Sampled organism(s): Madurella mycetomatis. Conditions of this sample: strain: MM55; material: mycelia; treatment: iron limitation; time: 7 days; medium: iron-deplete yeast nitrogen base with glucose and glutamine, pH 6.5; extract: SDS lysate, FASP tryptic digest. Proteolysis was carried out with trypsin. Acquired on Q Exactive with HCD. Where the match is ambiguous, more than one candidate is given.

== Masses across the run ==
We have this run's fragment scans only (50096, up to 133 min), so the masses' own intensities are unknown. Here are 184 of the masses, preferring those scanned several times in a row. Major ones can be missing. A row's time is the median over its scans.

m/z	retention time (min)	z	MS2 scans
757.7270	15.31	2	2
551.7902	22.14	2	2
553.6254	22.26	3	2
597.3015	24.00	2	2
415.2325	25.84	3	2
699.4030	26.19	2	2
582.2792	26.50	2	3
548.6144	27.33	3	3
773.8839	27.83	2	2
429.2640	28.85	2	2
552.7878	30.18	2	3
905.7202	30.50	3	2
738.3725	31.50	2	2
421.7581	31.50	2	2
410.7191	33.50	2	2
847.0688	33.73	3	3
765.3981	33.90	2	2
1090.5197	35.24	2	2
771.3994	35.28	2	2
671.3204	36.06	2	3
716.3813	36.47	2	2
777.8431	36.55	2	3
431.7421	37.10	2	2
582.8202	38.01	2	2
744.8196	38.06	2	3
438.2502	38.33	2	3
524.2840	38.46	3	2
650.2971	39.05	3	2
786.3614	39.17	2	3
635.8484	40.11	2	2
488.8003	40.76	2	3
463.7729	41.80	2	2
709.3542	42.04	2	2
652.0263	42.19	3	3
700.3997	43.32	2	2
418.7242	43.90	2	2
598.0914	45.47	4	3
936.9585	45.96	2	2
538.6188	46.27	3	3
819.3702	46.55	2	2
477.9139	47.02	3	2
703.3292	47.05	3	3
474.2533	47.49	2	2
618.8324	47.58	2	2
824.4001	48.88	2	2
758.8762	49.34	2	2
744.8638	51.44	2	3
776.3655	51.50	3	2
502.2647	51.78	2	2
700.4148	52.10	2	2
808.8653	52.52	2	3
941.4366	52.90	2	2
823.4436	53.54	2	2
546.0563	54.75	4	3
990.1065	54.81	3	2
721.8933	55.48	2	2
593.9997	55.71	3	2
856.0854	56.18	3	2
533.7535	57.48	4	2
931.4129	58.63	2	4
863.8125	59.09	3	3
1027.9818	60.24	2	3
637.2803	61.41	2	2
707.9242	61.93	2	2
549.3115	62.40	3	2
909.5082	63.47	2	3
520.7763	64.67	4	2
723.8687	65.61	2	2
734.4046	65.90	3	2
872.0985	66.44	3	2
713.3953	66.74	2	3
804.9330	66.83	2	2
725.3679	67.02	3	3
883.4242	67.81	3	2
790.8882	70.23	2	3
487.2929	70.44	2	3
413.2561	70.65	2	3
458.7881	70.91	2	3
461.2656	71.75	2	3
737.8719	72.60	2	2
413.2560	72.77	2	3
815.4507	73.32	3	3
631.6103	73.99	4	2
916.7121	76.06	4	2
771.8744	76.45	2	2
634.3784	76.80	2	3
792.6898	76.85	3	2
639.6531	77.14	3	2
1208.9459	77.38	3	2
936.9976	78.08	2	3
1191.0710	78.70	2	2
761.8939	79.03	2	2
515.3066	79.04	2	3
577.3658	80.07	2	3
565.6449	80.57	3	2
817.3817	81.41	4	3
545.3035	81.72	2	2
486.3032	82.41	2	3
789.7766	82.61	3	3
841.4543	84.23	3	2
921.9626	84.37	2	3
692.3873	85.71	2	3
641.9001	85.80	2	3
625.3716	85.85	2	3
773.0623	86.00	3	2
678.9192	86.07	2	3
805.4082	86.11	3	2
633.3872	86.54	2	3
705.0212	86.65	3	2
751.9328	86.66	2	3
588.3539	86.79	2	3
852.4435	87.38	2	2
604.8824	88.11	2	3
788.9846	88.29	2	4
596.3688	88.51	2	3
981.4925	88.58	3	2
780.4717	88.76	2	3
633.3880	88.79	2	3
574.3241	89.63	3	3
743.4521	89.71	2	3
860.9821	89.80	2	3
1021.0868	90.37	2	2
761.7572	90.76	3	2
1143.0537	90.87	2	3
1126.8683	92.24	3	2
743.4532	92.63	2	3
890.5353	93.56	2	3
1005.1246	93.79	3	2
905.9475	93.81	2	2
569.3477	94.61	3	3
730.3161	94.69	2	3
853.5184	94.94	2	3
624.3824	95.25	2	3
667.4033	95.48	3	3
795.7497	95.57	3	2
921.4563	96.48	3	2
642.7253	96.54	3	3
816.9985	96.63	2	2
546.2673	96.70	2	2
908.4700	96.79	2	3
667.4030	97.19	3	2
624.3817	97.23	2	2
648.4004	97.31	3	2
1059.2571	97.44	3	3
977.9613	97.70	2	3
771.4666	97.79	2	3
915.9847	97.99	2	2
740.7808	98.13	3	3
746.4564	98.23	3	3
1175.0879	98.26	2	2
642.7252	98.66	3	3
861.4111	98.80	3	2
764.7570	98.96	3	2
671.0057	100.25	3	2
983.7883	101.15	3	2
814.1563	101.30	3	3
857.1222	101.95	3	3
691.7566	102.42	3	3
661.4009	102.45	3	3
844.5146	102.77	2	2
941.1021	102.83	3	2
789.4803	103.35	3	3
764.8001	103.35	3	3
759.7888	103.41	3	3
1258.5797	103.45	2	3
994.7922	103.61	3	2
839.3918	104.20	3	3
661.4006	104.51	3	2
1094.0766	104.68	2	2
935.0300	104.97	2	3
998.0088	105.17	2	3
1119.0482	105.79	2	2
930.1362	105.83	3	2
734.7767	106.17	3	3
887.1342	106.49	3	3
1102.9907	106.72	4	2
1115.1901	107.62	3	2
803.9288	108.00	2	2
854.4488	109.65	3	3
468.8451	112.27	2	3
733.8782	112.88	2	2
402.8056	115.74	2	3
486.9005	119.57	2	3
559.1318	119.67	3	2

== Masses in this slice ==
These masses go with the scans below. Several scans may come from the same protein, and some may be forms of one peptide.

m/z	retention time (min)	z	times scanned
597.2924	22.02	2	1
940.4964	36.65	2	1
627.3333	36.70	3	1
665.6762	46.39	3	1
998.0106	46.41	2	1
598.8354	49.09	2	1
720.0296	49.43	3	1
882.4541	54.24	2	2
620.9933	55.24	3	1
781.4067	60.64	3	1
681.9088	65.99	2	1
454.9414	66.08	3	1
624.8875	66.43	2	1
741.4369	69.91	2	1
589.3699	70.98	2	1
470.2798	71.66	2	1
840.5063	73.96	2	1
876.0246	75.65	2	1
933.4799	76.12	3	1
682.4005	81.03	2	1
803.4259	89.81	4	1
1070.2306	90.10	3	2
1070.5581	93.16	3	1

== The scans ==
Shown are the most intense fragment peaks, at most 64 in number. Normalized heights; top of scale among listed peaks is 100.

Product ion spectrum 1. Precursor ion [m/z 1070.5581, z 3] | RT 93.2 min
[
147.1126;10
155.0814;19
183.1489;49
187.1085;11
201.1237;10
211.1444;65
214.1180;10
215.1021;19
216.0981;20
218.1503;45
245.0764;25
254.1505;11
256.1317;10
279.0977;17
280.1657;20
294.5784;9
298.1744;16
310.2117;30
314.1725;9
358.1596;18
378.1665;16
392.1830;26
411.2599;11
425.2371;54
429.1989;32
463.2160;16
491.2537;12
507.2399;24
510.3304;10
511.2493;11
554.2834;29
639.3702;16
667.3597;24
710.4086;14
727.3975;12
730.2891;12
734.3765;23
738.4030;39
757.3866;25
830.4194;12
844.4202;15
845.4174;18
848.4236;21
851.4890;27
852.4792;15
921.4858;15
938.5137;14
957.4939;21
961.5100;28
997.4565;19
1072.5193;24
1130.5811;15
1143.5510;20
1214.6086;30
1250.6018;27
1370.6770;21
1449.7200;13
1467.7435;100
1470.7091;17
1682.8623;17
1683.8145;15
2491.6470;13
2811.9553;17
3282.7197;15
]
Fragment assignments:
147.1126	y1 +K
218.1503	y2 +A
507.2399	y5 +SSN[Deamidated]
757.3866	y7 +HI
844.4202	y8 +S
957.4939	y9 +L
1072.5193	y10 +D
1143.5510	y11 +A
1214.6086	y12 +A
1370.6770	y14 +GV
1467.7435	y15 +P
734.3765	y15++
1682.8623	y17 +NT
201.1237	b2 +LS
298.1744	b3 +P
411.2599	b4 +L
510.3304	b5 +V
938.5137	b9
1449.7200	y15-H2O
280.1657	b3-H2O
254.1505	int(PGV)
310.2117	int(PLV)
314.1725	int(ELA)
358.1596	int(DEL)
378.1665	int(YDV)
392.1830	int(LYD)
425.2371	int(PLVD)
429.1989	int(DELA)
463.2160	int(ALYD)
491.2537	int(LYDV)
511.2493	int(PGVAAD)
554.2834	int(PLVDE)
Rank 1: LSPLVDELALYDVVNTPGVAADLSHISSN[Deamidated]AK (prob. 0.98)

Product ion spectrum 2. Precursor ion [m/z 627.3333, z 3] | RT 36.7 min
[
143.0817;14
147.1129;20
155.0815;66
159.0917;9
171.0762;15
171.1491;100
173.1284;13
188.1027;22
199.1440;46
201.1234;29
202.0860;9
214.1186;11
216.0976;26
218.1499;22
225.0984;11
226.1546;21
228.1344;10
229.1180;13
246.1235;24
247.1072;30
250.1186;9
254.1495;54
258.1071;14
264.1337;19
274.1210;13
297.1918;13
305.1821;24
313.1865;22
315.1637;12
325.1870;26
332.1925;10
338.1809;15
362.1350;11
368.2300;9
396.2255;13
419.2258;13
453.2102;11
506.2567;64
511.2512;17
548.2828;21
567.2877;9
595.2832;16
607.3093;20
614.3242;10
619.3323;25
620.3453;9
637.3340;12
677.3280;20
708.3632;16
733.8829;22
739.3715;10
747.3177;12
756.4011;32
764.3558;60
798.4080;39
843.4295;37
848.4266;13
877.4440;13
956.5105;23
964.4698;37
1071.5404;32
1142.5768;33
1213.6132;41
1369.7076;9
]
Fragment assignments:
147.1129	y1 +K
218.1499	y2 +A
332.1925	y3 +N
419.2258	y4 +S
506.2567	y5 +S
756.4011	y7 +HI
843.4295	y8 +S
956.5105	y9 +L
1071.5404	y10 +D
1142.5768	y11 +A
1213.6132	y12 +A
607.3093	y12++
1369.7076	y14 +GV
733.8829	y15++ +P
199.1440	b2 +VV
313.1865	b3 +N
201.1234	y2-NH3
315.1637	y3-NH3
739.3715	y7-NH3
396.2255	b4-H2O
171.1491	a2
143.0817	int(AA)
155.0815	int(PG)
188.1027	int(NT-CO)
214.1186	int(VN)
216.0976	int(NT)
225.0984	int(SH)
228.1344	int(GVA)
229.1180	int(DL)
254.1495	int(PGV)
258.1071	int(AAD)
325.1870	int(PGVA)
338.1809	int(LSH)
453.2102	int(DLSH)
511.2512	int(PGVAAD)
Rank 1: VVNTPGVAADLSHISSNAK (prob. 0.99)

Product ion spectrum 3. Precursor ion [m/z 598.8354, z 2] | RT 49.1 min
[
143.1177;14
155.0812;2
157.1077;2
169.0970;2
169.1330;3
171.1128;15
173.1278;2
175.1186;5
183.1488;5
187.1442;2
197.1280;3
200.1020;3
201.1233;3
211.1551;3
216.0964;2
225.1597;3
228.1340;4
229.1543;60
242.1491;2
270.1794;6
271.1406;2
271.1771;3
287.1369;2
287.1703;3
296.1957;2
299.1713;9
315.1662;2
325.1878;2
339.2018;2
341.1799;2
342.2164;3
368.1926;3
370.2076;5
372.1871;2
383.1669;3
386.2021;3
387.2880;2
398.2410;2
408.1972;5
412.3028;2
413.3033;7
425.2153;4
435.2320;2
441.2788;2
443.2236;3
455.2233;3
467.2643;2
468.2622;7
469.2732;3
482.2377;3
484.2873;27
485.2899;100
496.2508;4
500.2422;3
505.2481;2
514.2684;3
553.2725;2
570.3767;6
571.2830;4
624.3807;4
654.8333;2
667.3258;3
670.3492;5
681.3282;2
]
Fragment assignments:
229.1543	y2 +PL
171.1128	b2 +AV
270.1794	b3 +V
398.2410	b5 +AG
469.2732	b6 +A
670.3492	b9 +SGG
339.2018	y3-H2O
143.1177	a2
441.2788	a6
200.1020	int(AGA)
216.0964	int(GAS)
228.1340	int(VAG)
287.1369	int(AGAS)
299.1713	int(IGQ)
315.1662	int(SGGI)
Rank 1: AVVAGASGGIGQPL (prob. 0.75)

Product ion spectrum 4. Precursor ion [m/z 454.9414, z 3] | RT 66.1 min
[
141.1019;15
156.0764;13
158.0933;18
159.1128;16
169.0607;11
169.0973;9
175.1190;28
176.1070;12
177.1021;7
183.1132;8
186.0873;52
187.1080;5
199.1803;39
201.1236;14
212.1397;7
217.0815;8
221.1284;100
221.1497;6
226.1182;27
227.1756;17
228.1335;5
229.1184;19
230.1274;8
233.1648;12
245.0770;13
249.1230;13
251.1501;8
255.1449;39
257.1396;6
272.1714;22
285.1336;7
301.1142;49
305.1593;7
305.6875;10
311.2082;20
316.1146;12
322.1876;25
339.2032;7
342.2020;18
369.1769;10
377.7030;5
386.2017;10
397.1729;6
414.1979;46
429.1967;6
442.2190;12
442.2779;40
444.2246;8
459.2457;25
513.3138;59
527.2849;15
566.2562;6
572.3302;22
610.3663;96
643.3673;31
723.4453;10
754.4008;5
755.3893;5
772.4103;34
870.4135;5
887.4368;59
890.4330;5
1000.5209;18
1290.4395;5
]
Fragment assignments:
175.1190	y1 +R
272.1714	y2 +P
442.2779	y4 +GI
513.3138	y5 +A
610.3663	y6 +P
305.6875	y6++
723.4453	y7 +I
186.0873	b2 +NA
301.1142	b3 +D
414.1979	b4 +I
527.2849	b5 +I
255.1449	y2-NH3
169.0607	b2-NH3
397.1729	b4-NH3
158.0933	a2
386.2017	a4
141.1019	int(PA-CO)
169.0973	int(PA)
199.1803	int(II-CO)
201.1236	int(DI-CO)
226.1182	int(PAG)
227.1756	int(II)
229.1184	int(DI)
339.2032	int(IPAG)
342.2020	int(DII)
Rank 1: NADIIIIPAGIPR (prob. 0.99)
Apparently also in the isolation window: TFLLDEALHFR (3+), giving b2 249.1230, y2 322.1876, y3 459.2457, y4 572.3302, y5 643.3673, y6 772.4103, y7 887.4368, y8 1000.5209

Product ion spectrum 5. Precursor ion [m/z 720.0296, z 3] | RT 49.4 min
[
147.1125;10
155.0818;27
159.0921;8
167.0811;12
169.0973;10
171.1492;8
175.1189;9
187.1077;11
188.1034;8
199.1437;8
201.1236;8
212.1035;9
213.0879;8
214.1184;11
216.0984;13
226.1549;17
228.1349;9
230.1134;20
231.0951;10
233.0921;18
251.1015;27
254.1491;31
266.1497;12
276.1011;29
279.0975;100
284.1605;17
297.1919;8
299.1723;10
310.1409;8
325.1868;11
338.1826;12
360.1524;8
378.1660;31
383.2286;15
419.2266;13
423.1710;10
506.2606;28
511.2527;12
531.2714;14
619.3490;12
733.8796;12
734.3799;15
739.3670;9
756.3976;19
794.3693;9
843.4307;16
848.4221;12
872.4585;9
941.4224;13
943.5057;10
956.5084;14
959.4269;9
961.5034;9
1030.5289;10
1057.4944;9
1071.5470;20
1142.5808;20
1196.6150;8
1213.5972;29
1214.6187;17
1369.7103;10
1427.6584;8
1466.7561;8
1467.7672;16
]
Relative to scan 2, this peptide measures about 278.09 Da heavier. Shared peaks include scan 2's y7, y8, y9, y10, y11, y12, y14 and y15++.
Fragment assignments:
147.1125	y1 +K
419.2266	y4 +SNA
506.2606	y5 +S
619.3490	y6 +I
756.3976	y7 +H
843.4307	y8 +S
956.5084	y9 +L
1071.5470	y10 +D
1142.5808	y11 +A
1213.5972	y12 +A
1369.7103	y14 +GV
1466.7561	y15 +P
733.8796	y15++
279.0975	b2 +YD
378.1660	b3 +V
201.1236	y2-NH3
739.3670	y7-NH3
360.1524	b3-H2O
251.1015	a2
155.0818	int(PG)
171.1492	int(VV-CO)
188.1034	int(NT-CO)
199.1437	int(VV)
214.1184	int(VN)
216.0984	int(NT)
228.1349	int(GVA)
254.1491	int(PGV)
299.1723	int(GVAA)
325.1868	int(PGVA)
338.1826	int(LSH)
511.2527	int(PGVAAD)
734.3799	y15++ isotope
Rank 1: YDVVNTPGVAADLSHISSNAK (prob. 0.99)

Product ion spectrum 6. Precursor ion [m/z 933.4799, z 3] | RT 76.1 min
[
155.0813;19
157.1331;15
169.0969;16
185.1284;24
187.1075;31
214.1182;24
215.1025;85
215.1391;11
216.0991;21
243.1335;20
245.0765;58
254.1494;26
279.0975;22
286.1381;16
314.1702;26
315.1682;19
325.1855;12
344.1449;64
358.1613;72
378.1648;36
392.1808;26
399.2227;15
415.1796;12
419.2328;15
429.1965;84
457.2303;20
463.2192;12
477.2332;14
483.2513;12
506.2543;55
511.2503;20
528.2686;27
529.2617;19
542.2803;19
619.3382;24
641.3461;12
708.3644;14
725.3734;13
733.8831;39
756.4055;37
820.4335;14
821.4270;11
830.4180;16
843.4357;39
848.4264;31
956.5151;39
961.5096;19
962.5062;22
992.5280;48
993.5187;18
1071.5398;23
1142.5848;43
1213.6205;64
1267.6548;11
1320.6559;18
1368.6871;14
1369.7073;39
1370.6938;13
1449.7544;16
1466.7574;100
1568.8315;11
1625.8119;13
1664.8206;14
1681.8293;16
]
Relative to scan 5, this peptide measures about 640.35 Da heavier. The peaks in common include scan 5's y8, y9, y10, y11, y12, y14, y15 and y15++.
Fragment assignments:
419.2328	y4
506.2543	y5 +S
619.3382	y6 +I
756.4055	y7 +H
843.4357	y8 +S
956.5151	y9 +L
1071.5398	y10 +D
1142.5848	y11 +A
1213.6205	y12 +A
1369.7073	y14 +GV
1466.7574	y15 +P
733.8831	y15++
1681.8293	y17 +NT
215.1025	b2 +VD
344.1449	b3 +E
457.2303	b4 +L
528.2686	b5 +A
641.3461	b6 +L
315.1682	y3-NH3
1449.7544	y15-NH3
725.3734	y15-NH3++
1664.8206	y17-NH3
187.1075	a2
155.0813	int(PG)
157.1331	int(LA-CO)
185.1284	int(LA)
214.1182	int(VN)
215.1391	int(EL-CO)
216.0991	int(NT)
243.1335	int(EL)
245.0765	int(DE)
254.1494	int(PGV)
279.0975	int(YD)
314.1702	int(ELA)
325.1855	int(PGVA)
358.1613	int(DEL)
378.1648	int(YDV)
392.1808	int(LYD)
429.1965	int(DELA)
463.2192	int(ALYD)
477.2332	int(YDVV)
511.2503	int(PGVAAD)
Rank 1: VDELALYDVVNTPGVAADLSHISSNAK (prob. 0.99)

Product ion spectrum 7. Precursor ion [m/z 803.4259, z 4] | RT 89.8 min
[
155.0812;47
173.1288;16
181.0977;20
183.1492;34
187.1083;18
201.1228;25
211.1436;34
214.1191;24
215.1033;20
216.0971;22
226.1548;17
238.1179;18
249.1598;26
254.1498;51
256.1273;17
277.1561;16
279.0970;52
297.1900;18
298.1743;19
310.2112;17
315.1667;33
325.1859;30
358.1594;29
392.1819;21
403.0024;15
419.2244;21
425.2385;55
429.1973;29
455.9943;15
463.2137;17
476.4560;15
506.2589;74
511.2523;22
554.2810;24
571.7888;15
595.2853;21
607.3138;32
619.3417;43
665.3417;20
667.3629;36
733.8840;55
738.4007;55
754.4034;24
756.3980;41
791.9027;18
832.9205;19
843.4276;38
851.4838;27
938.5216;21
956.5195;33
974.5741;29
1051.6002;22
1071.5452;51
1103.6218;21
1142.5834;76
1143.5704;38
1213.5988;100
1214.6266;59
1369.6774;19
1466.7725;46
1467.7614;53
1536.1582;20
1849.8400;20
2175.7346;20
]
Fragment assignments:
419.2244	y4
506.2589	y5 +S
619.3417	y6 +I
756.3980	y7 +H
843.4276	y8 +S
956.5195	y9 +L
1071.5452	y10 +D
1142.5834	y11 +A
571.7888	y11++
1213.5988	y12 +A
607.3138	y12++
1466.7725	y15 +PGV
733.8840	y15++
201.1228	b2 +LS
298.1743	b3 +P
754.4034	b7
938.5216	b9 +LA
1051.6002	b10 +L
315.1667	y3-NH3
738.4007	y7-H2O
832.9205	y17-NH3++
173.1288	a2
155.0812	int(PG)
183.1492	int(PL-CO)
187.1083	int(VD-CO)
211.1436	int(PL)
214.1191	int(VN)
215.1033	int(VD)
216.0971	int(NT)
238.1179	int(TPG-H2O)
249.1598	int(LY-CO)
254.1498	int(PGV)
256.1273	int(TPG)
277.1561	int(LY)
279.0970	int(YD)
310.2112	int(PLV)
325.1859	int(PGVA)
358.1594	int(DEL)
392.1819	int(LYD)
425.2385	int(PLVD)
429.1973	int(DELA)
511.2523	int(PGVAAD)
554.2810	int(PLVDE)
667.3629	int(PLVDEL)
Rank 1: LSPLVDELALYDVVNTPGVAADLSHISSNAK as its M+2 isotope (prob. 0.99)

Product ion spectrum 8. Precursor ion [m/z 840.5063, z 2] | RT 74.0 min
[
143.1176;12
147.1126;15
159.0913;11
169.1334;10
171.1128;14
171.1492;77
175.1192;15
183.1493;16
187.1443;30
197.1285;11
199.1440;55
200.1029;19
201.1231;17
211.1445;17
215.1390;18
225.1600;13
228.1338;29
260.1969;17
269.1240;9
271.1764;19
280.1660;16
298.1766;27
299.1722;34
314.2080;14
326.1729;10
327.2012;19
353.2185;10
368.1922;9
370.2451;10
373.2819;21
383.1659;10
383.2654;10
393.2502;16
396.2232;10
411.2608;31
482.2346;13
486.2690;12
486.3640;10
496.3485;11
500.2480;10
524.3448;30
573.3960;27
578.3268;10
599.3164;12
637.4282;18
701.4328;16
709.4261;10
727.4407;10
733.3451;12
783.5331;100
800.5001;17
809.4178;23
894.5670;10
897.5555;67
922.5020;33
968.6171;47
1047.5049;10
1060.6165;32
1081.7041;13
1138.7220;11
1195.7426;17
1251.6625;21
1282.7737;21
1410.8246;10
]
Fragment assignments:
147.1126	y1 +K
260.1969	y2 +L
373.2819	y3 +L
486.3640	y4 +L
573.3960	y5 +S
783.5331	y7 +PL
968.6171	y9 +GQ
1081.7041	y10 +I
1138.7220	y11 +G
1195.7426	y12 +G
1282.7737	y13 +S
1410.8246	y15 +GA
199.1440	b2 +VV
327.2012	b4 +AG
599.3164	b8
894.5670	y8-NH3
171.1492	a2
200.1029	int(AGA)
228.1338	int(VAG)
280.1660	int(PLS-H2O)
298.1766	int(PLS)
299.1722	int(IGQ)
314.2080	int(LSL)
396.2232	int(IGQP)
411.2608	int(PLSL)
524.3448	int(PLSLL)
637.4282	int(PLSLLL)
Rank 1: VVAGASGGIGQPLSLLLK (prob. 0.99)

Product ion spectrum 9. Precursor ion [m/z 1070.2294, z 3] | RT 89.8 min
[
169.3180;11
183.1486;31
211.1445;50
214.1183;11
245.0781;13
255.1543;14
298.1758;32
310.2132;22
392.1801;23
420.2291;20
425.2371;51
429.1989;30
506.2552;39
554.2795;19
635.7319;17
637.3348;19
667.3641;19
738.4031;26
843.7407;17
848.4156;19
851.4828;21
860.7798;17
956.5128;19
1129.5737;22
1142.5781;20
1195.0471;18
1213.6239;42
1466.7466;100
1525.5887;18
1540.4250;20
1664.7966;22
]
Relative to scan 1, the neutral mass is about 0.99 Da lighter. Recurring here: that scan's b3. Shifted by that mass: that scan's y5 to 506.2552, y9 to 956.5128, y11 to 1142.5781, y12 to 1213.6239, y15 to 1466.7466.
Fragment assignments:
506.2552	y5
956.5128	y9
1142.5781	y11 +AD
1213.6239	y12 +A
1466.7466	y15 +PGV
298.1758	b3 +LSP
310.2132	int(PLV)
392.1801	int(LYD)
425.2371	int(PLVD)
429.1989	int(DELA)
554.2795	int(PLVDE)
667.3641	int(PLVDEL)
Rank 1: LSPLVDELALYDVVNTPGVAADLSHISSNAK (prob. 0.60)

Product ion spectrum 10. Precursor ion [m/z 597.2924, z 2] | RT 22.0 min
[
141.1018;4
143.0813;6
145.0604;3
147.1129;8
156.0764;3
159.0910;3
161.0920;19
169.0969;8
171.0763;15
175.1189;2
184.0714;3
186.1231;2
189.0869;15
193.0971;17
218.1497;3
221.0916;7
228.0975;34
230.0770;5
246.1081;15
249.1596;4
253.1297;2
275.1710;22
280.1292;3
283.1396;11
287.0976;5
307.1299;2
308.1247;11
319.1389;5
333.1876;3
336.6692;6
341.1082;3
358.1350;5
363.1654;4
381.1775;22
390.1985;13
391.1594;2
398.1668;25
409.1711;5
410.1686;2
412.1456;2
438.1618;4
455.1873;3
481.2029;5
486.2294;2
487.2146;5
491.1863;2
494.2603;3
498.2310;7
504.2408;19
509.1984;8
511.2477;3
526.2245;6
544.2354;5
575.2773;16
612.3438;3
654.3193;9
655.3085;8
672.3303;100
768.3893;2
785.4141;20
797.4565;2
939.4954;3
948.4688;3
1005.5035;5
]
Fragment assignments:
147.1129	y1 +K
218.1497	y2 +A
275.1710	y3 +G
390.1985	y4 +D
504.2408	y5 +N
575.2773	y6 +A
672.3303	y7 +P
336.6692	y7++
785.4141	y8 +L
948.4688	y9 +Y
1005.5035	y10 +G
189.0869	b2 +TS
246.1081	b3 +G
409.1711	b4 +Y
486.2294	y5-H2O
487.2146	y5-NH3
654.3193	y7-H2O
655.3085	y7-NH3
768.3893	y8-NH3
171.0763	b2-H2O
228.0975	b3-H2O
391.1594	b4-H2O
161.0920	a2
381.1775	a4
141.1018	int(PA-CO)
145.0604	int(SG)
169.0969	int(PA)
193.0971	int(GY-CO)
221.0916	int(GY)
230.0770	int(ND)
283.1396	int(PAN)
287.0976	int(NDG)
308.1247	int(SGY)
358.1350	int(ANDG)
398.1668	int(PAND)
455.1873	int(PANDG)
526.2245	int(PANDGA)
Rank 1: TSGYLPANDGAK (prob. 0.99)

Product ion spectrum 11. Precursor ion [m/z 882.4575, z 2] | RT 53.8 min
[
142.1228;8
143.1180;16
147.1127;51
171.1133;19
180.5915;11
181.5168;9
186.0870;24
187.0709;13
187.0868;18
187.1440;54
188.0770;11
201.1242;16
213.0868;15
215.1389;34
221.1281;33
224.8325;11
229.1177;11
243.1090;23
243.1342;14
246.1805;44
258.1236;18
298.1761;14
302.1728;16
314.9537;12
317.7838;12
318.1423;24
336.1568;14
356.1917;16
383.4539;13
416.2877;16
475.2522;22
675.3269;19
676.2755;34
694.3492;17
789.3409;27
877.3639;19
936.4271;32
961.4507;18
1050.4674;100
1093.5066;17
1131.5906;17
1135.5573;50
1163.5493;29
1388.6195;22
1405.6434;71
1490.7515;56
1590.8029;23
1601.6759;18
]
Fragment assignments:
147.1127	y1 +K
246.1805	y2 +V
416.2877	y4 +GI
676.2755	b6
789.3409	b7 +L
936.4271	b8 +F
1050.4674	b9 +N
1163.5493	b10 +I
1405.6434	b13 +NAG
1388.6195	b13-NH3
1135.5573	a10
243.1090	int(NAG)
356.1917	int(INAG)
Rank 1: GMTRDDLFNINAGIVK (prob. 0.99)

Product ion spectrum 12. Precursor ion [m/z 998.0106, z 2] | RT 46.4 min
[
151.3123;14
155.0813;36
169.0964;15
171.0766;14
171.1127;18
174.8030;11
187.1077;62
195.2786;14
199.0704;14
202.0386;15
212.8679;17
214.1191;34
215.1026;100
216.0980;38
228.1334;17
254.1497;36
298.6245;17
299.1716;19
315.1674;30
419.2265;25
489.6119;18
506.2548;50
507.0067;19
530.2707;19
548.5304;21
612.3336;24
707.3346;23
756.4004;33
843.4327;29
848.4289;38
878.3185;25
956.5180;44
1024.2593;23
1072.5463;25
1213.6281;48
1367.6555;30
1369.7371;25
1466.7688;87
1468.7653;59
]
Against scan 2, the neutral mass is about 115.03 Da heavier. The peaks in common include scan 2's y4, y5, y7, y8, y9 and y12.
Fragment assignments:
419.2265	y4
506.2548	y5 +S
756.4004	y7 +HI
843.4327	y8 +S
956.5180	y9 +L
1213.6281	y12 +AAD
1466.7688	y15 +PGV
215.1026	b2 +DV
315.1674	y3-NH3
187.1077	a2
155.0813	int(PG)
171.1127	int(VA)
214.1191	int(VN)
216.0980	int(NT)
228.1334	int(GVA)
254.1497	int(PGV)
299.1716	int(GVAA)
Rank 1: DVVNTPGVAADLSHISSNAK (prob. 0.90)

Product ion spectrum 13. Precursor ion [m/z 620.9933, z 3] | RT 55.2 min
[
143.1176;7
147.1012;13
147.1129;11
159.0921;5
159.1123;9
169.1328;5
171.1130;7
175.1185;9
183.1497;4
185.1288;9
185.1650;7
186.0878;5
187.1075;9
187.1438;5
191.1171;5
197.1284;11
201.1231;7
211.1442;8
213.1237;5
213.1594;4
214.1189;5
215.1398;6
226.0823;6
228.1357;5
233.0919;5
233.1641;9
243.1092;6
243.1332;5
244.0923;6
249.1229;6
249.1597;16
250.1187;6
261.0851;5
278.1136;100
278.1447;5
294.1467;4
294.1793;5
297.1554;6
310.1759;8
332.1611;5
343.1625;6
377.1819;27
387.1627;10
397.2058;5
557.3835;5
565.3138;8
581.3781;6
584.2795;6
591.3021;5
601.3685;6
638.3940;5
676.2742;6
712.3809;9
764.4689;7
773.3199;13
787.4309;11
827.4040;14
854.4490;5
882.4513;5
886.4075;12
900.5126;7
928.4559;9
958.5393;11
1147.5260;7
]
Relative to scan 11, the neutral mass is about 97.06 Da heavier. Recurring here: scan 11's y1. Shifted by that mass: that scan's b6 to 773.3199 (b7 here), b7 to 886.4075 (b8 here), b9 to 1147.5260 (b10 here).
Fragment assignments:
147.1129	y1 +K
601.3685	y6
882.4513	y16++
387.1627	b4
773.3199	b7 +RDD
886.4075	b8 +L
1147.5260	b10 +FN
958.5393	y9-NH3
Rank 1: PGMTRDDLFNINAGIVK (prob. 0.80)

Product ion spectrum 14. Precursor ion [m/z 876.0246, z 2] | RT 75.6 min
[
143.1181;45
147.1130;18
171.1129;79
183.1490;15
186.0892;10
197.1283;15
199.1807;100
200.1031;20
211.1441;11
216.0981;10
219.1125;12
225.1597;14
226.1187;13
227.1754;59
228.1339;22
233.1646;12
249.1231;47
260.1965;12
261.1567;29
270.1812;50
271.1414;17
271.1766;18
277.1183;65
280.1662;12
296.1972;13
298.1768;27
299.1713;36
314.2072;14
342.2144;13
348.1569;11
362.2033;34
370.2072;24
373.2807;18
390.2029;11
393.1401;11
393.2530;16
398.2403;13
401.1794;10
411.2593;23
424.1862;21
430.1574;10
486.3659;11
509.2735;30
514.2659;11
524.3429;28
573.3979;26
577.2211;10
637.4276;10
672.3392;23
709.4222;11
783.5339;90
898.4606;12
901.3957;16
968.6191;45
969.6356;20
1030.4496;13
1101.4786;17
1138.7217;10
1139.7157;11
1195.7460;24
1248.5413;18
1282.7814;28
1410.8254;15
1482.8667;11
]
Compared with scan 8, this peptide measures about 71.04 Da heavier. Shared peaks include that scan's y4, y5, y7, y9, y11, y12, y13 and y15. Shifted by that mass: scan 8's b2 to 270.1812 (b3 here), b4 to 398.2403 (b5 here).
Fragment assignments:
147.1130	y1 +K
260.1965	y2 +L
373.2807	y3 +L
486.3659	y4 +L
573.3979	y5 +S
783.5339	y7 +PL
968.6191	y9 +GQ
1138.7217	y11 +GI
1195.7460	y12 +G
1282.7814	y13 +S
1410.8254	y15 +GA
171.1129	b2 +AV
270.1812	b3 +V
398.2403	b5 +AG
143.1181	a2
200.1031	int(AGA)
216.0981	int(GAS)
228.1339	int(VAG)
280.1662	int(PLS-H2O)
296.1972	int(LSL-H2O)
298.1768	int(PLS)
299.1713	int(IGQ)
314.2072	int(LSL)
411.2593	int(PLSL)
524.3429	int(PLSLL)
637.4276	int(PLSLLL)
1139.7157	y11 isotope
Rank 1: AVVAGASGGIGQPLSLLLK (prob. 0.99)
Apparently also in the isolation window: LIFEFAENDYFTNK (2+), giving b2 227.1754, y2 261.1567, y3 362.2033, y4 509.2735, y5 672.3392, y8 1030.4496

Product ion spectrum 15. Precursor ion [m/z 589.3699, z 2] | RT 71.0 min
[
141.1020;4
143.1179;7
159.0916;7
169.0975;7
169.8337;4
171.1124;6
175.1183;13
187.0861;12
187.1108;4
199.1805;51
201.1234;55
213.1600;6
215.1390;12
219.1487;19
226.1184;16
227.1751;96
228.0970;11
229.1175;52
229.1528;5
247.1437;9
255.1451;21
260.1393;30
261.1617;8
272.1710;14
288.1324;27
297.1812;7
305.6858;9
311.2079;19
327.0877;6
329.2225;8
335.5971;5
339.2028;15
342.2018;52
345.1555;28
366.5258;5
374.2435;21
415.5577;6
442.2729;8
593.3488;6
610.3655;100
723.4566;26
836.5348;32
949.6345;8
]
Compared with scan 4, the neutral mass is about 185.08 Da lighter. The peaks in common include scan 4's y1, y2, y4, y6, y6++ and y7. Shifted by that mass: scan 4's b4 to 229.1175 (b2 here), b5 to 342.2018 (b3 here).
Fragment assignments:
175.1183	y1 +R
272.1710	y2 +P
442.2729	y4 +GI
610.3655	y6 +PA
305.6858	y6++
723.4566	y7 +I
836.5348	y8 +I
229.1175	b2 +DI
342.2018	b3 +I
255.1451	y2-NH3
201.1234	a2
141.1020	int(PA-CO)
143.1179	int(GI-CO)
169.0975	int(PA)
171.1124	int(GI)
199.1805	int(II-CO)
226.1184	int(PAG)
227.1751	int(II)
339.2028	int(IPAG)
Rank 1: DIIIIPAGIPR (prob. 0.99)

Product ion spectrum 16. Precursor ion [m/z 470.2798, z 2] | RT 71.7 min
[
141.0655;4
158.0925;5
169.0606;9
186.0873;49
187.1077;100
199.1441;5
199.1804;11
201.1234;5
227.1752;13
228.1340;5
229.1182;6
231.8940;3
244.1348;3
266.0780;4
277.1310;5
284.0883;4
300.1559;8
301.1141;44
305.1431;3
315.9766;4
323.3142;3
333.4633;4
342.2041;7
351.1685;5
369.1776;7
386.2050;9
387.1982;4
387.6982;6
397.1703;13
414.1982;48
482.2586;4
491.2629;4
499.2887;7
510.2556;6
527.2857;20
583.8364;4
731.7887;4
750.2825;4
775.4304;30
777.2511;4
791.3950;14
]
Against scan 4, this peptide measures about 423.26 Da lighter. The peaks in common include scan 4's b2, b3, b4 and b5. Moved by the same mass: scan 4's y6 to 187.1077 (y2 here).
Fragment assignments:
187.1077	y2 +PA
186.0873	b2 +NA
301.1141	b3 +D
414.1982	b4 +I
527.2857	b5 +I
169.0606	b2-NH3
284.0883	b3-NH3
397.1703	b4-NH3
510.2556	b5-NH3
158.0925	a2
386.2050	a4
499.2887	a5
199.1804	int(II-CO)
201.1234	int(DI-CO)
227.1752	int(II)
229.1182	int(DI)
300.1559	int(ADI)
342.2041	int(DII)
Rank 1: NADIIIIPA (prob. 0.98)

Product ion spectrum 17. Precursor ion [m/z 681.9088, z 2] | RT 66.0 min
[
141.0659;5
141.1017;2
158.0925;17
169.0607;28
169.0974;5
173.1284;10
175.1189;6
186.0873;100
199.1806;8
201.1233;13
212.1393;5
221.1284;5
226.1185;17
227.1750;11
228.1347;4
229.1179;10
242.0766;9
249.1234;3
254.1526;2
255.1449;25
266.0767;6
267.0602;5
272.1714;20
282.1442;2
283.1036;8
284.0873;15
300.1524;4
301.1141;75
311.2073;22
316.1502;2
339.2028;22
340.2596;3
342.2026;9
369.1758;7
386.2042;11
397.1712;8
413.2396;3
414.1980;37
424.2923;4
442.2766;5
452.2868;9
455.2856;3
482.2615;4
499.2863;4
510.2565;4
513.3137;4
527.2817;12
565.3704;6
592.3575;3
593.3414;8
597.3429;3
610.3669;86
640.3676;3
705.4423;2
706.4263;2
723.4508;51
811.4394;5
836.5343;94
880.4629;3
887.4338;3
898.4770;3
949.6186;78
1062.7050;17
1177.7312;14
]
The same neutral mass as scan 4, at another charge and at about the same time. Shared peaks include scan 4's b4, b5, y1, y2, y4, y5, y6 and y7.
Fragment assignments:
175.1189	y1 +R
272.1714	y2 +P
442.2766	y4 +GI
513.3137	y5 +A
610.3669	y6 +P
723.4508	y7 +I
836.5343	y8 +I
949.6186	y9 +I
1062.7050	y10 +I
1177.7312	y11 +D
186.0873	b2 +NA
301.1141	b3 +D
414.1980	b4 +I
527.2817	b5 +I
640.3676	b6 +I
255.1449	y2-NH3
593.3414	y6-NH3
706.4263	y7-NH3
169.0607	b2-NH3
283.1036	b3-H2O
284.0873	b3-NH3
397.1712	b4-NH3
510.2565	b5-NH3
158.0925	a2
386.2042	a4
499.2863	a5
141.1017	int(PA-CO)
169.0974	int(PA)
199.1806	int(II-CO)
201.1233	int(DI-CO)
226.1185	int(PAG)
227.1750	int(II)
229.1179	int(DI)
339.2028	int(IPAG)
340.2596	int(III)
342.2026	int(DII)
413.2396	int(ADII)
455.2856	int(DIII)
Rank 1: NADIIIIPAGIPR (prob. 0.99)

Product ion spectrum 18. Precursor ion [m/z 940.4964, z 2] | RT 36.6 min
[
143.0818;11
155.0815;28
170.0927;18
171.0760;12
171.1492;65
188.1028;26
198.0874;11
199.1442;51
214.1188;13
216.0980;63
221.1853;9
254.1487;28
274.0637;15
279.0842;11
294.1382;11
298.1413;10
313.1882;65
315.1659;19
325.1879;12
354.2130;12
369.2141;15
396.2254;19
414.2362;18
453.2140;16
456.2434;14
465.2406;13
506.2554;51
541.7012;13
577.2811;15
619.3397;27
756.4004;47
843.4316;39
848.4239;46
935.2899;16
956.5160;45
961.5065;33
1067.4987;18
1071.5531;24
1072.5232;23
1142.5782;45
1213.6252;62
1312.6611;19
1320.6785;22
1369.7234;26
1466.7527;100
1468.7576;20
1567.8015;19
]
Same neutral mass as scan 2, at another charge and at about the same time. The peaks in common include scan 2's y5, y7, y8, y9, y10, y11, y12 and y14.
Fragment assignments:
506.2554	y5
619.3397	y6 +I
756.4004	y7 +H
843.4316	y8 +S
956.5160	y9 +L
1071.5531	y10 +D
1142.5782	y11 +A
1213.6252	y12 +A
1312.6611	y13 +V
1369.7234	y14 +G
1466.7527	y15 +P
1567.8015	y16 +T
199.1442	b2 +VV
313.1882	b3 +N
414.2362	b4 +T
315.1659	y3-NH3
396.2254	b4-H2O
171.1492	a2
143.0818	int(AA)
155.0815	int(PG)
188.1028	int(NT-CO)
198.0874	int(NT-H2O)
214.1188	int(VN)
216.0980	int(NT)
254.1487	int(PGV)
325.1879	int(PGVA)
Rank 1: VVNTPGVAADLSHISSNAK (prob. 0.99)

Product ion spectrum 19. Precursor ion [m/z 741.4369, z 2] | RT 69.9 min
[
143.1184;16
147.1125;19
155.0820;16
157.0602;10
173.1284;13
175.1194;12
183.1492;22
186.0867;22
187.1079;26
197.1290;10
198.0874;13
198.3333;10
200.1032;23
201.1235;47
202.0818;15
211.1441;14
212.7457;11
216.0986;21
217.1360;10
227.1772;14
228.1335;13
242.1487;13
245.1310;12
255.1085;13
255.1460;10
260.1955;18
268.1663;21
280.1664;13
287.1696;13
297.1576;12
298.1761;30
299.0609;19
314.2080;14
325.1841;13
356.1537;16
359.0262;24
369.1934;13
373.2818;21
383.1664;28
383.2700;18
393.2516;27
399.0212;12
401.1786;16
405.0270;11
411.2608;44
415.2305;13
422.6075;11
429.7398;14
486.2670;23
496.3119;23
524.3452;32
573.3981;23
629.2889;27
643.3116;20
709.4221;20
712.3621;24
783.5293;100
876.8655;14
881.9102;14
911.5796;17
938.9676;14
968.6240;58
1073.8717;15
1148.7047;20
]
Against scan 8, this peptide measures about 198.14 Da lighter. The peaks in common include that scan's y1, y2, y3, y5, y7 and y9. Shifted by that mass: scan 8's b8 to 401.1786 (b6 here).
Fragment assignments:
147.1125	y1 +K
260.1955	y2 +L
373.2818	y3 +L
573.3981	y5 +SL
783.5293	y7 +PL
911.5796	y8 +Q
968.6240	y9 +G
200.1032	b3 +AGA
401.1786	b6 +SGG
383.1664	b6-H2O
198.0874	int(GAS-H2O)
202.0818	int(SGG)
216.0986	int(GAS)
228.1335	int(GGI)
280.1664	int(PLS-H2O)
298.1761	int(PLS)
314.2080	int(LSL)
411.2608	int(PLSL)
524.3452	int(PLSLL)
Rank 1: AGASGGIGQPLSLLLK (prob. 0.99)

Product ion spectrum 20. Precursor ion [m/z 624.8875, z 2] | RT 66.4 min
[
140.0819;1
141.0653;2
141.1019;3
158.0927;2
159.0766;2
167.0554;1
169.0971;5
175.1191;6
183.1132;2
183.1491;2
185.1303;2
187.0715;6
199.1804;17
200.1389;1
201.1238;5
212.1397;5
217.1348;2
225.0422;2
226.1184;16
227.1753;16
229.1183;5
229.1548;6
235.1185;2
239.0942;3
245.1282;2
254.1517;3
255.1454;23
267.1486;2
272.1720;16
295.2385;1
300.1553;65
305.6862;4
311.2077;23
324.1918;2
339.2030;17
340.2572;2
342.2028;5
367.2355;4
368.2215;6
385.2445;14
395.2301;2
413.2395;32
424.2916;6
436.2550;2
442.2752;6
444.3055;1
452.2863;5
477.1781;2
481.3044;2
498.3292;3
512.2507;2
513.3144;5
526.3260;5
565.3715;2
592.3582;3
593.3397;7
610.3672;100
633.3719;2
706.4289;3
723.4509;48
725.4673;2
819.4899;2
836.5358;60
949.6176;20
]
Compared with scan 15, the neutral mass is about 71.04 Da heavier. The peaks in common include that scan's y1, y2, y4, y6, y6++, y7 and y8. Moved by the same mass: that scan's b2 to 300.1553 (b3 here), b3 to 413.2395 (b4 here).
Fragment assignments:
175.1191	y1 +R
272.1720	y2 +P
442.2752	y4 +GI
513.3144	y5 +A
610.3672	y6 +P
305.6862	y6++
723.4509	y7 +I
836.5358	y8 +I
949.6176	y9 +I
187.0715	b2 +AD
300.1553	b3 +I
413.2395	b4 +I
526.3260	b5 +I
158.0927	y1-NH3
255.1454	y2-NH3
593.3397	y6-NH3
706.4289	y7-NH3
395.2301	b4-H2O
159.0766	a2
385.2445	a4
498.3292	a5
141.1019	int(PA-CO)
169.0971	int(PA)
199.1804	int(II-CO)
201.1238	int(DI-CO)
226.1184	int(PAG)
227.1753	int(II)
229.1183	int(DI)
339.2030	int(IPAG)
340.2572	int(III)
342.2028	int(DII)
436.2550	int(PAGIP)
Rank 1: ADIIIIPAGIPR (prob. 0.99)

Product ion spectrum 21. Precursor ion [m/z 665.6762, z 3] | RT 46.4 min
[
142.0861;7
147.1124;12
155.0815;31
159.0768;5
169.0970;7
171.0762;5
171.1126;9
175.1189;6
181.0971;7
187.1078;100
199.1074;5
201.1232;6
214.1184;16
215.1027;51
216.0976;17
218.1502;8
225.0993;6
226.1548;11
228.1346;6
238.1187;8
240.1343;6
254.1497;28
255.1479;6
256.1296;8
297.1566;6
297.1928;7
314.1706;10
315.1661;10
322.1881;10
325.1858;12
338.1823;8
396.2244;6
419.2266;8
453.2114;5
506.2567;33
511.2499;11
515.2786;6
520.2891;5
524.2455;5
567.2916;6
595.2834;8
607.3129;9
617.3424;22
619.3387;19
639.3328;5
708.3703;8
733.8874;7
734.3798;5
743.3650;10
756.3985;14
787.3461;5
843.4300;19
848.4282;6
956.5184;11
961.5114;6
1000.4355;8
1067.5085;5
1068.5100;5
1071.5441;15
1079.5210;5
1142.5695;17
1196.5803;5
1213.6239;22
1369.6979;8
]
The same neutral mass as scan 12, at another charge and at about the same time. Shared peaks include that scan's b2, y4, y5, y7, y8, y9 and y12.
Fragment assignments:
147.1124	y1 +K
218.1502	y2 +A
419.2266	y4 +SN
506.2567	y5 +S
619.3387	y6 +I
756.3985	y7 +H
843.4300	y8 +S
956.5184	y9 +L
1071.5441	y10 +D
1142.5695	y11 +A
1213.6239	y12 +A
607.3129	y12++
1369.6979	y14 +GV
733.8874	y15++ +P
215.1027	b2 +DV
314.1706	b3 +V
201.1232	y2-NH3
315.1661	y3-NH3
1196.5803	y12-NH3
511.2499	b5-H2O
187.1078	a2
155.0815	int(PG)
171.1126	int(VA)
181.0971	int(TP-H2O)
199.1074	int(TP)
214.1184	int(VN)
216.0976	int(NT)
225.0993	int(SH)
228.1346	int(GVA)
238.1187	int(TPG-H2O)
254.1497	int(PGV)
256.1296	int(TPG)
325.1858	int(PGVA)
338.1823	int(LSH)
396.2244	int(PGVAA)
453.2114	int(DLSH)
Rank 1: DVVNTPGVAADLSHISSNAK (prob. 0.99)

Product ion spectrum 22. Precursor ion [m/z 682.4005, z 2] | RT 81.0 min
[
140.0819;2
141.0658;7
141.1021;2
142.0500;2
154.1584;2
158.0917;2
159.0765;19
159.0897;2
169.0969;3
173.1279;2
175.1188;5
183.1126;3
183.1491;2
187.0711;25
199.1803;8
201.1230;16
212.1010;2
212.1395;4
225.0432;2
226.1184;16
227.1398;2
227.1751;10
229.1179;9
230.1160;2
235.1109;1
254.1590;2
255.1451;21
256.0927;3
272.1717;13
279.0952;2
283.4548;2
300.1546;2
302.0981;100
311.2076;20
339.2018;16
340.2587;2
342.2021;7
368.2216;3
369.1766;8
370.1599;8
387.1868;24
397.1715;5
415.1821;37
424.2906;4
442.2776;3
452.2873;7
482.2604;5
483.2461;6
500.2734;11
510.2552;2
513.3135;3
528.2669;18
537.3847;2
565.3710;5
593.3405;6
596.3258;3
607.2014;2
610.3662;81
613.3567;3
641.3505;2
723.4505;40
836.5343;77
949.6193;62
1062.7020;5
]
Compared with scan 17, this peptide measures about 0.98 Da heavier. Shared peaks include that scan's y2, y4, y5, y6, y7, y8, y9 and y10. Shifted by that mass: scan 17's b2 to 187.0711, b3 to 302.0981, b4 to 415.1821, b5 to 528.2669, b6 to 641.3505.
Fragment assignments:
175.1188	y1 +R
272.1717	y2 +P
442.2776	y4 +GI
513.3135	y5 +A
610.3662	y6 +P
723.4505	y7 +I
836.5343	y8 +I
949.6193	y9 +I
1062.7020	y10 +I
187.0711	b2 +N[Deamidated]A
302.0981	b3 +D
415.1821	b4 +I
528.2669	b5 +I
641.3505	b6 +I
158.0917	y1-NH3
254.1590	y2-H2O
255.1451	y2-NH3
593.3405	y6-NH3
397.1715	b4-H2O
510.2552	b5-H2O
159.0765	a2
387.1868	a4
500.2734	a5
613.3567	a6
141.1021	int(PA-CO)
169.0969	int(PA)
199.1803	int(II-CO)
201.1230	int(DI-CO)
226.1184	int(PAG)
227.1751	int(II)
229.1179	int(DI)
300.1546	int(ADI)
339.2018	int(IPAG)
340.2587	int(III)
342.2021	int(DII)
Rank 1: N[Deamidated]ADIIIIPAGIPR (prob. 0.99)

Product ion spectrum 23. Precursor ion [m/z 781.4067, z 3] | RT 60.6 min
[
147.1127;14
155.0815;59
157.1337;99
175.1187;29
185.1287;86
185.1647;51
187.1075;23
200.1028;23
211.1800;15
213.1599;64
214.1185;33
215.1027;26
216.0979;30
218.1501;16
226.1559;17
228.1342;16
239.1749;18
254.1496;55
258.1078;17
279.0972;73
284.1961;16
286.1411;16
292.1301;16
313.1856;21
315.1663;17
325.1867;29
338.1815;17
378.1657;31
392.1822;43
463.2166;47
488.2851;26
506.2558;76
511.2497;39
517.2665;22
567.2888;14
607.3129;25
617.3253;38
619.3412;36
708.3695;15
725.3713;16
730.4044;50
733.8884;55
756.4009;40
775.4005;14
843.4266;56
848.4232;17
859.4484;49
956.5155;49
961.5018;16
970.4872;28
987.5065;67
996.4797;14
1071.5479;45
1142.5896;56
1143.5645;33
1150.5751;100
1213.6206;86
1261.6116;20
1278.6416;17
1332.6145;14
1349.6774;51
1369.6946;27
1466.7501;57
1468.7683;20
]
Compared with scan 5, the neutral mass is about 184.13 Da heavier. The peaks in common include scan 5's y8, y9, y10, y11, y12, y14, y15 and y15++. Moved by the same mass: scan 5's b2 to 463.2166 (b4 here).
Fragment assignments:
147.1127	y1 +K
218.1501	y2 +A
506.2558	y5 +SSN
619.3412	y6 +I
756.4009	y7 +H
843.4266	y8 +S
956.5155	y9 +L
1071.5479	y10 +D
1142.5896	y11 +A
1213.6206	y12 +A
607.3129	y12++
1369.6946	y14 +GV
1466.7501	y15 +P
733.8884	y15++
185.1287	b2 +AL
463.2166	b4 +YD
775.4005	b7 +VVN
315.1663	y3-NH3
725.3713	y15-NH3++
157.1337	a2
228.1342	int(GVA)
254.1496	int(PGV)
258.1078	int(AAD)
313.1856	int(VVN)
325.1867	int(PGVA)
338.1815	int(LSH)
378.1657	int(YDV)
392.1822	int(LYD)
511.2497	int(PGVAAD)
Rank 1: ALYDVVNTPGVAADLSHISSNAK (prob. 0.99)

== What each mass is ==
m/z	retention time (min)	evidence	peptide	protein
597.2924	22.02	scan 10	TSGYLPANDGAK	Malate dehydrogenase (A0A175VPT8)
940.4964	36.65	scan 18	VVNTPGVAADLSHISSNAK	Malate dehydrogenase (A0A175VPT8)
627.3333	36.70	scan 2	VVNTPGVAADLSHISSNAK	Malate dehydrogenase (A0A175VPT8)
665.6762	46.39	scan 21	DVVNTPGVAADLSHISSNAK	Malate dehydrogenase (A0A175VPT8)
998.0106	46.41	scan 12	DVVNTPGVAADLSHISSNAK	Malate dehydrogenase (A0A175VPT8)
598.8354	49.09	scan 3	AVVAGASGGIGQPL (uncertain)	Malate dehydrogenase (A0A175VPT8), if the peptide is right
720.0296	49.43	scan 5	YDVVNTPGVAADLSHISSNAK	Malate dehydrogenase (A0A175VPT8)
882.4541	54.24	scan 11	GMTRDDLFNINAGIVK	Malate dehydrogenase (A0A175VPT8)
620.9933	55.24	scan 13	PGMTRDDLFNINAGIVK (uncertain)	Malate dehydrogenase (A0A175VPT8), if the peptide is right
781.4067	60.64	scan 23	ALYDVVNTPGVAADLSHISSNAK	Malate dehydrogenase (A0A175VPT8)
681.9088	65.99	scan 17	NADIIIIPAGIPR	Malate dehydrogenase (A0A175VPT8)
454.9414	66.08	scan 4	NADIIIIPAGIPR	Malate dehydrogenase (A0A175VPT8)
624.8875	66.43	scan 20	ADIIIIPAGIPR	Malate dehydrogenase (A0A175VPT8)
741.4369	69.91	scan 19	AGASGGIGQPLSLLLK	Malate dehydrogenase (A0A175VPT8)
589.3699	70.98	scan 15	DIIIIPAGIPR	Malate dehydrogenase (A0A175VPT8)
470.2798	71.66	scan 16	NADIIIIPA	Malate dehydrogenase (A0A175VPT8)
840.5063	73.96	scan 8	VVAGASGGIGQPLSLLLK	Malate dehydrogenase (A0A175VPT8)
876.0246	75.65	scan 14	AVVAGASGGIGQPLSLLLK	Malate dehydrogenase (A0A175VPT8)
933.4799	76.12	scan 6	VDELALYDVVNTPGVAADLSHISSNAK	Malate dehydrogenase (A0A175VPT8)
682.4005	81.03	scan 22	N[Deamidated]ADIIIIPAGIPR	Malate dehydrogenase (A0A175VPT8)
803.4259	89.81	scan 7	LSPLVDELALYDVVNTPGVAADLSHISSNAK as its M+2 isotope	Malate dehydrogenase (A0A175VPT8)
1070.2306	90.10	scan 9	LSPLVDELALYDVVNTPGVAADLSHISSNAK (uncertain)	Malate dehydrogenase (A0A175VPT8), if the peptide is right
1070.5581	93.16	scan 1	LSPLVDELALYDVVNTPGVAADLSHISSN[Deamidated]AK	Malate dehydrogenase (A0A175VPT8)

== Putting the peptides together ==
- Scans 1, 2, 4, 5, 6, 7, 8, 10, 11, 12, 14, 15, 16, 17, 18, 19, 20, 21, 22 and 23: 15 peptides of Malate dehydrogenase (MMYC01_208762, A0A175VPT8). These scans cover residues 4-65, 70-82 and 85-100 of its 330 residues. Scans 3, 9 and 13 may belong here too.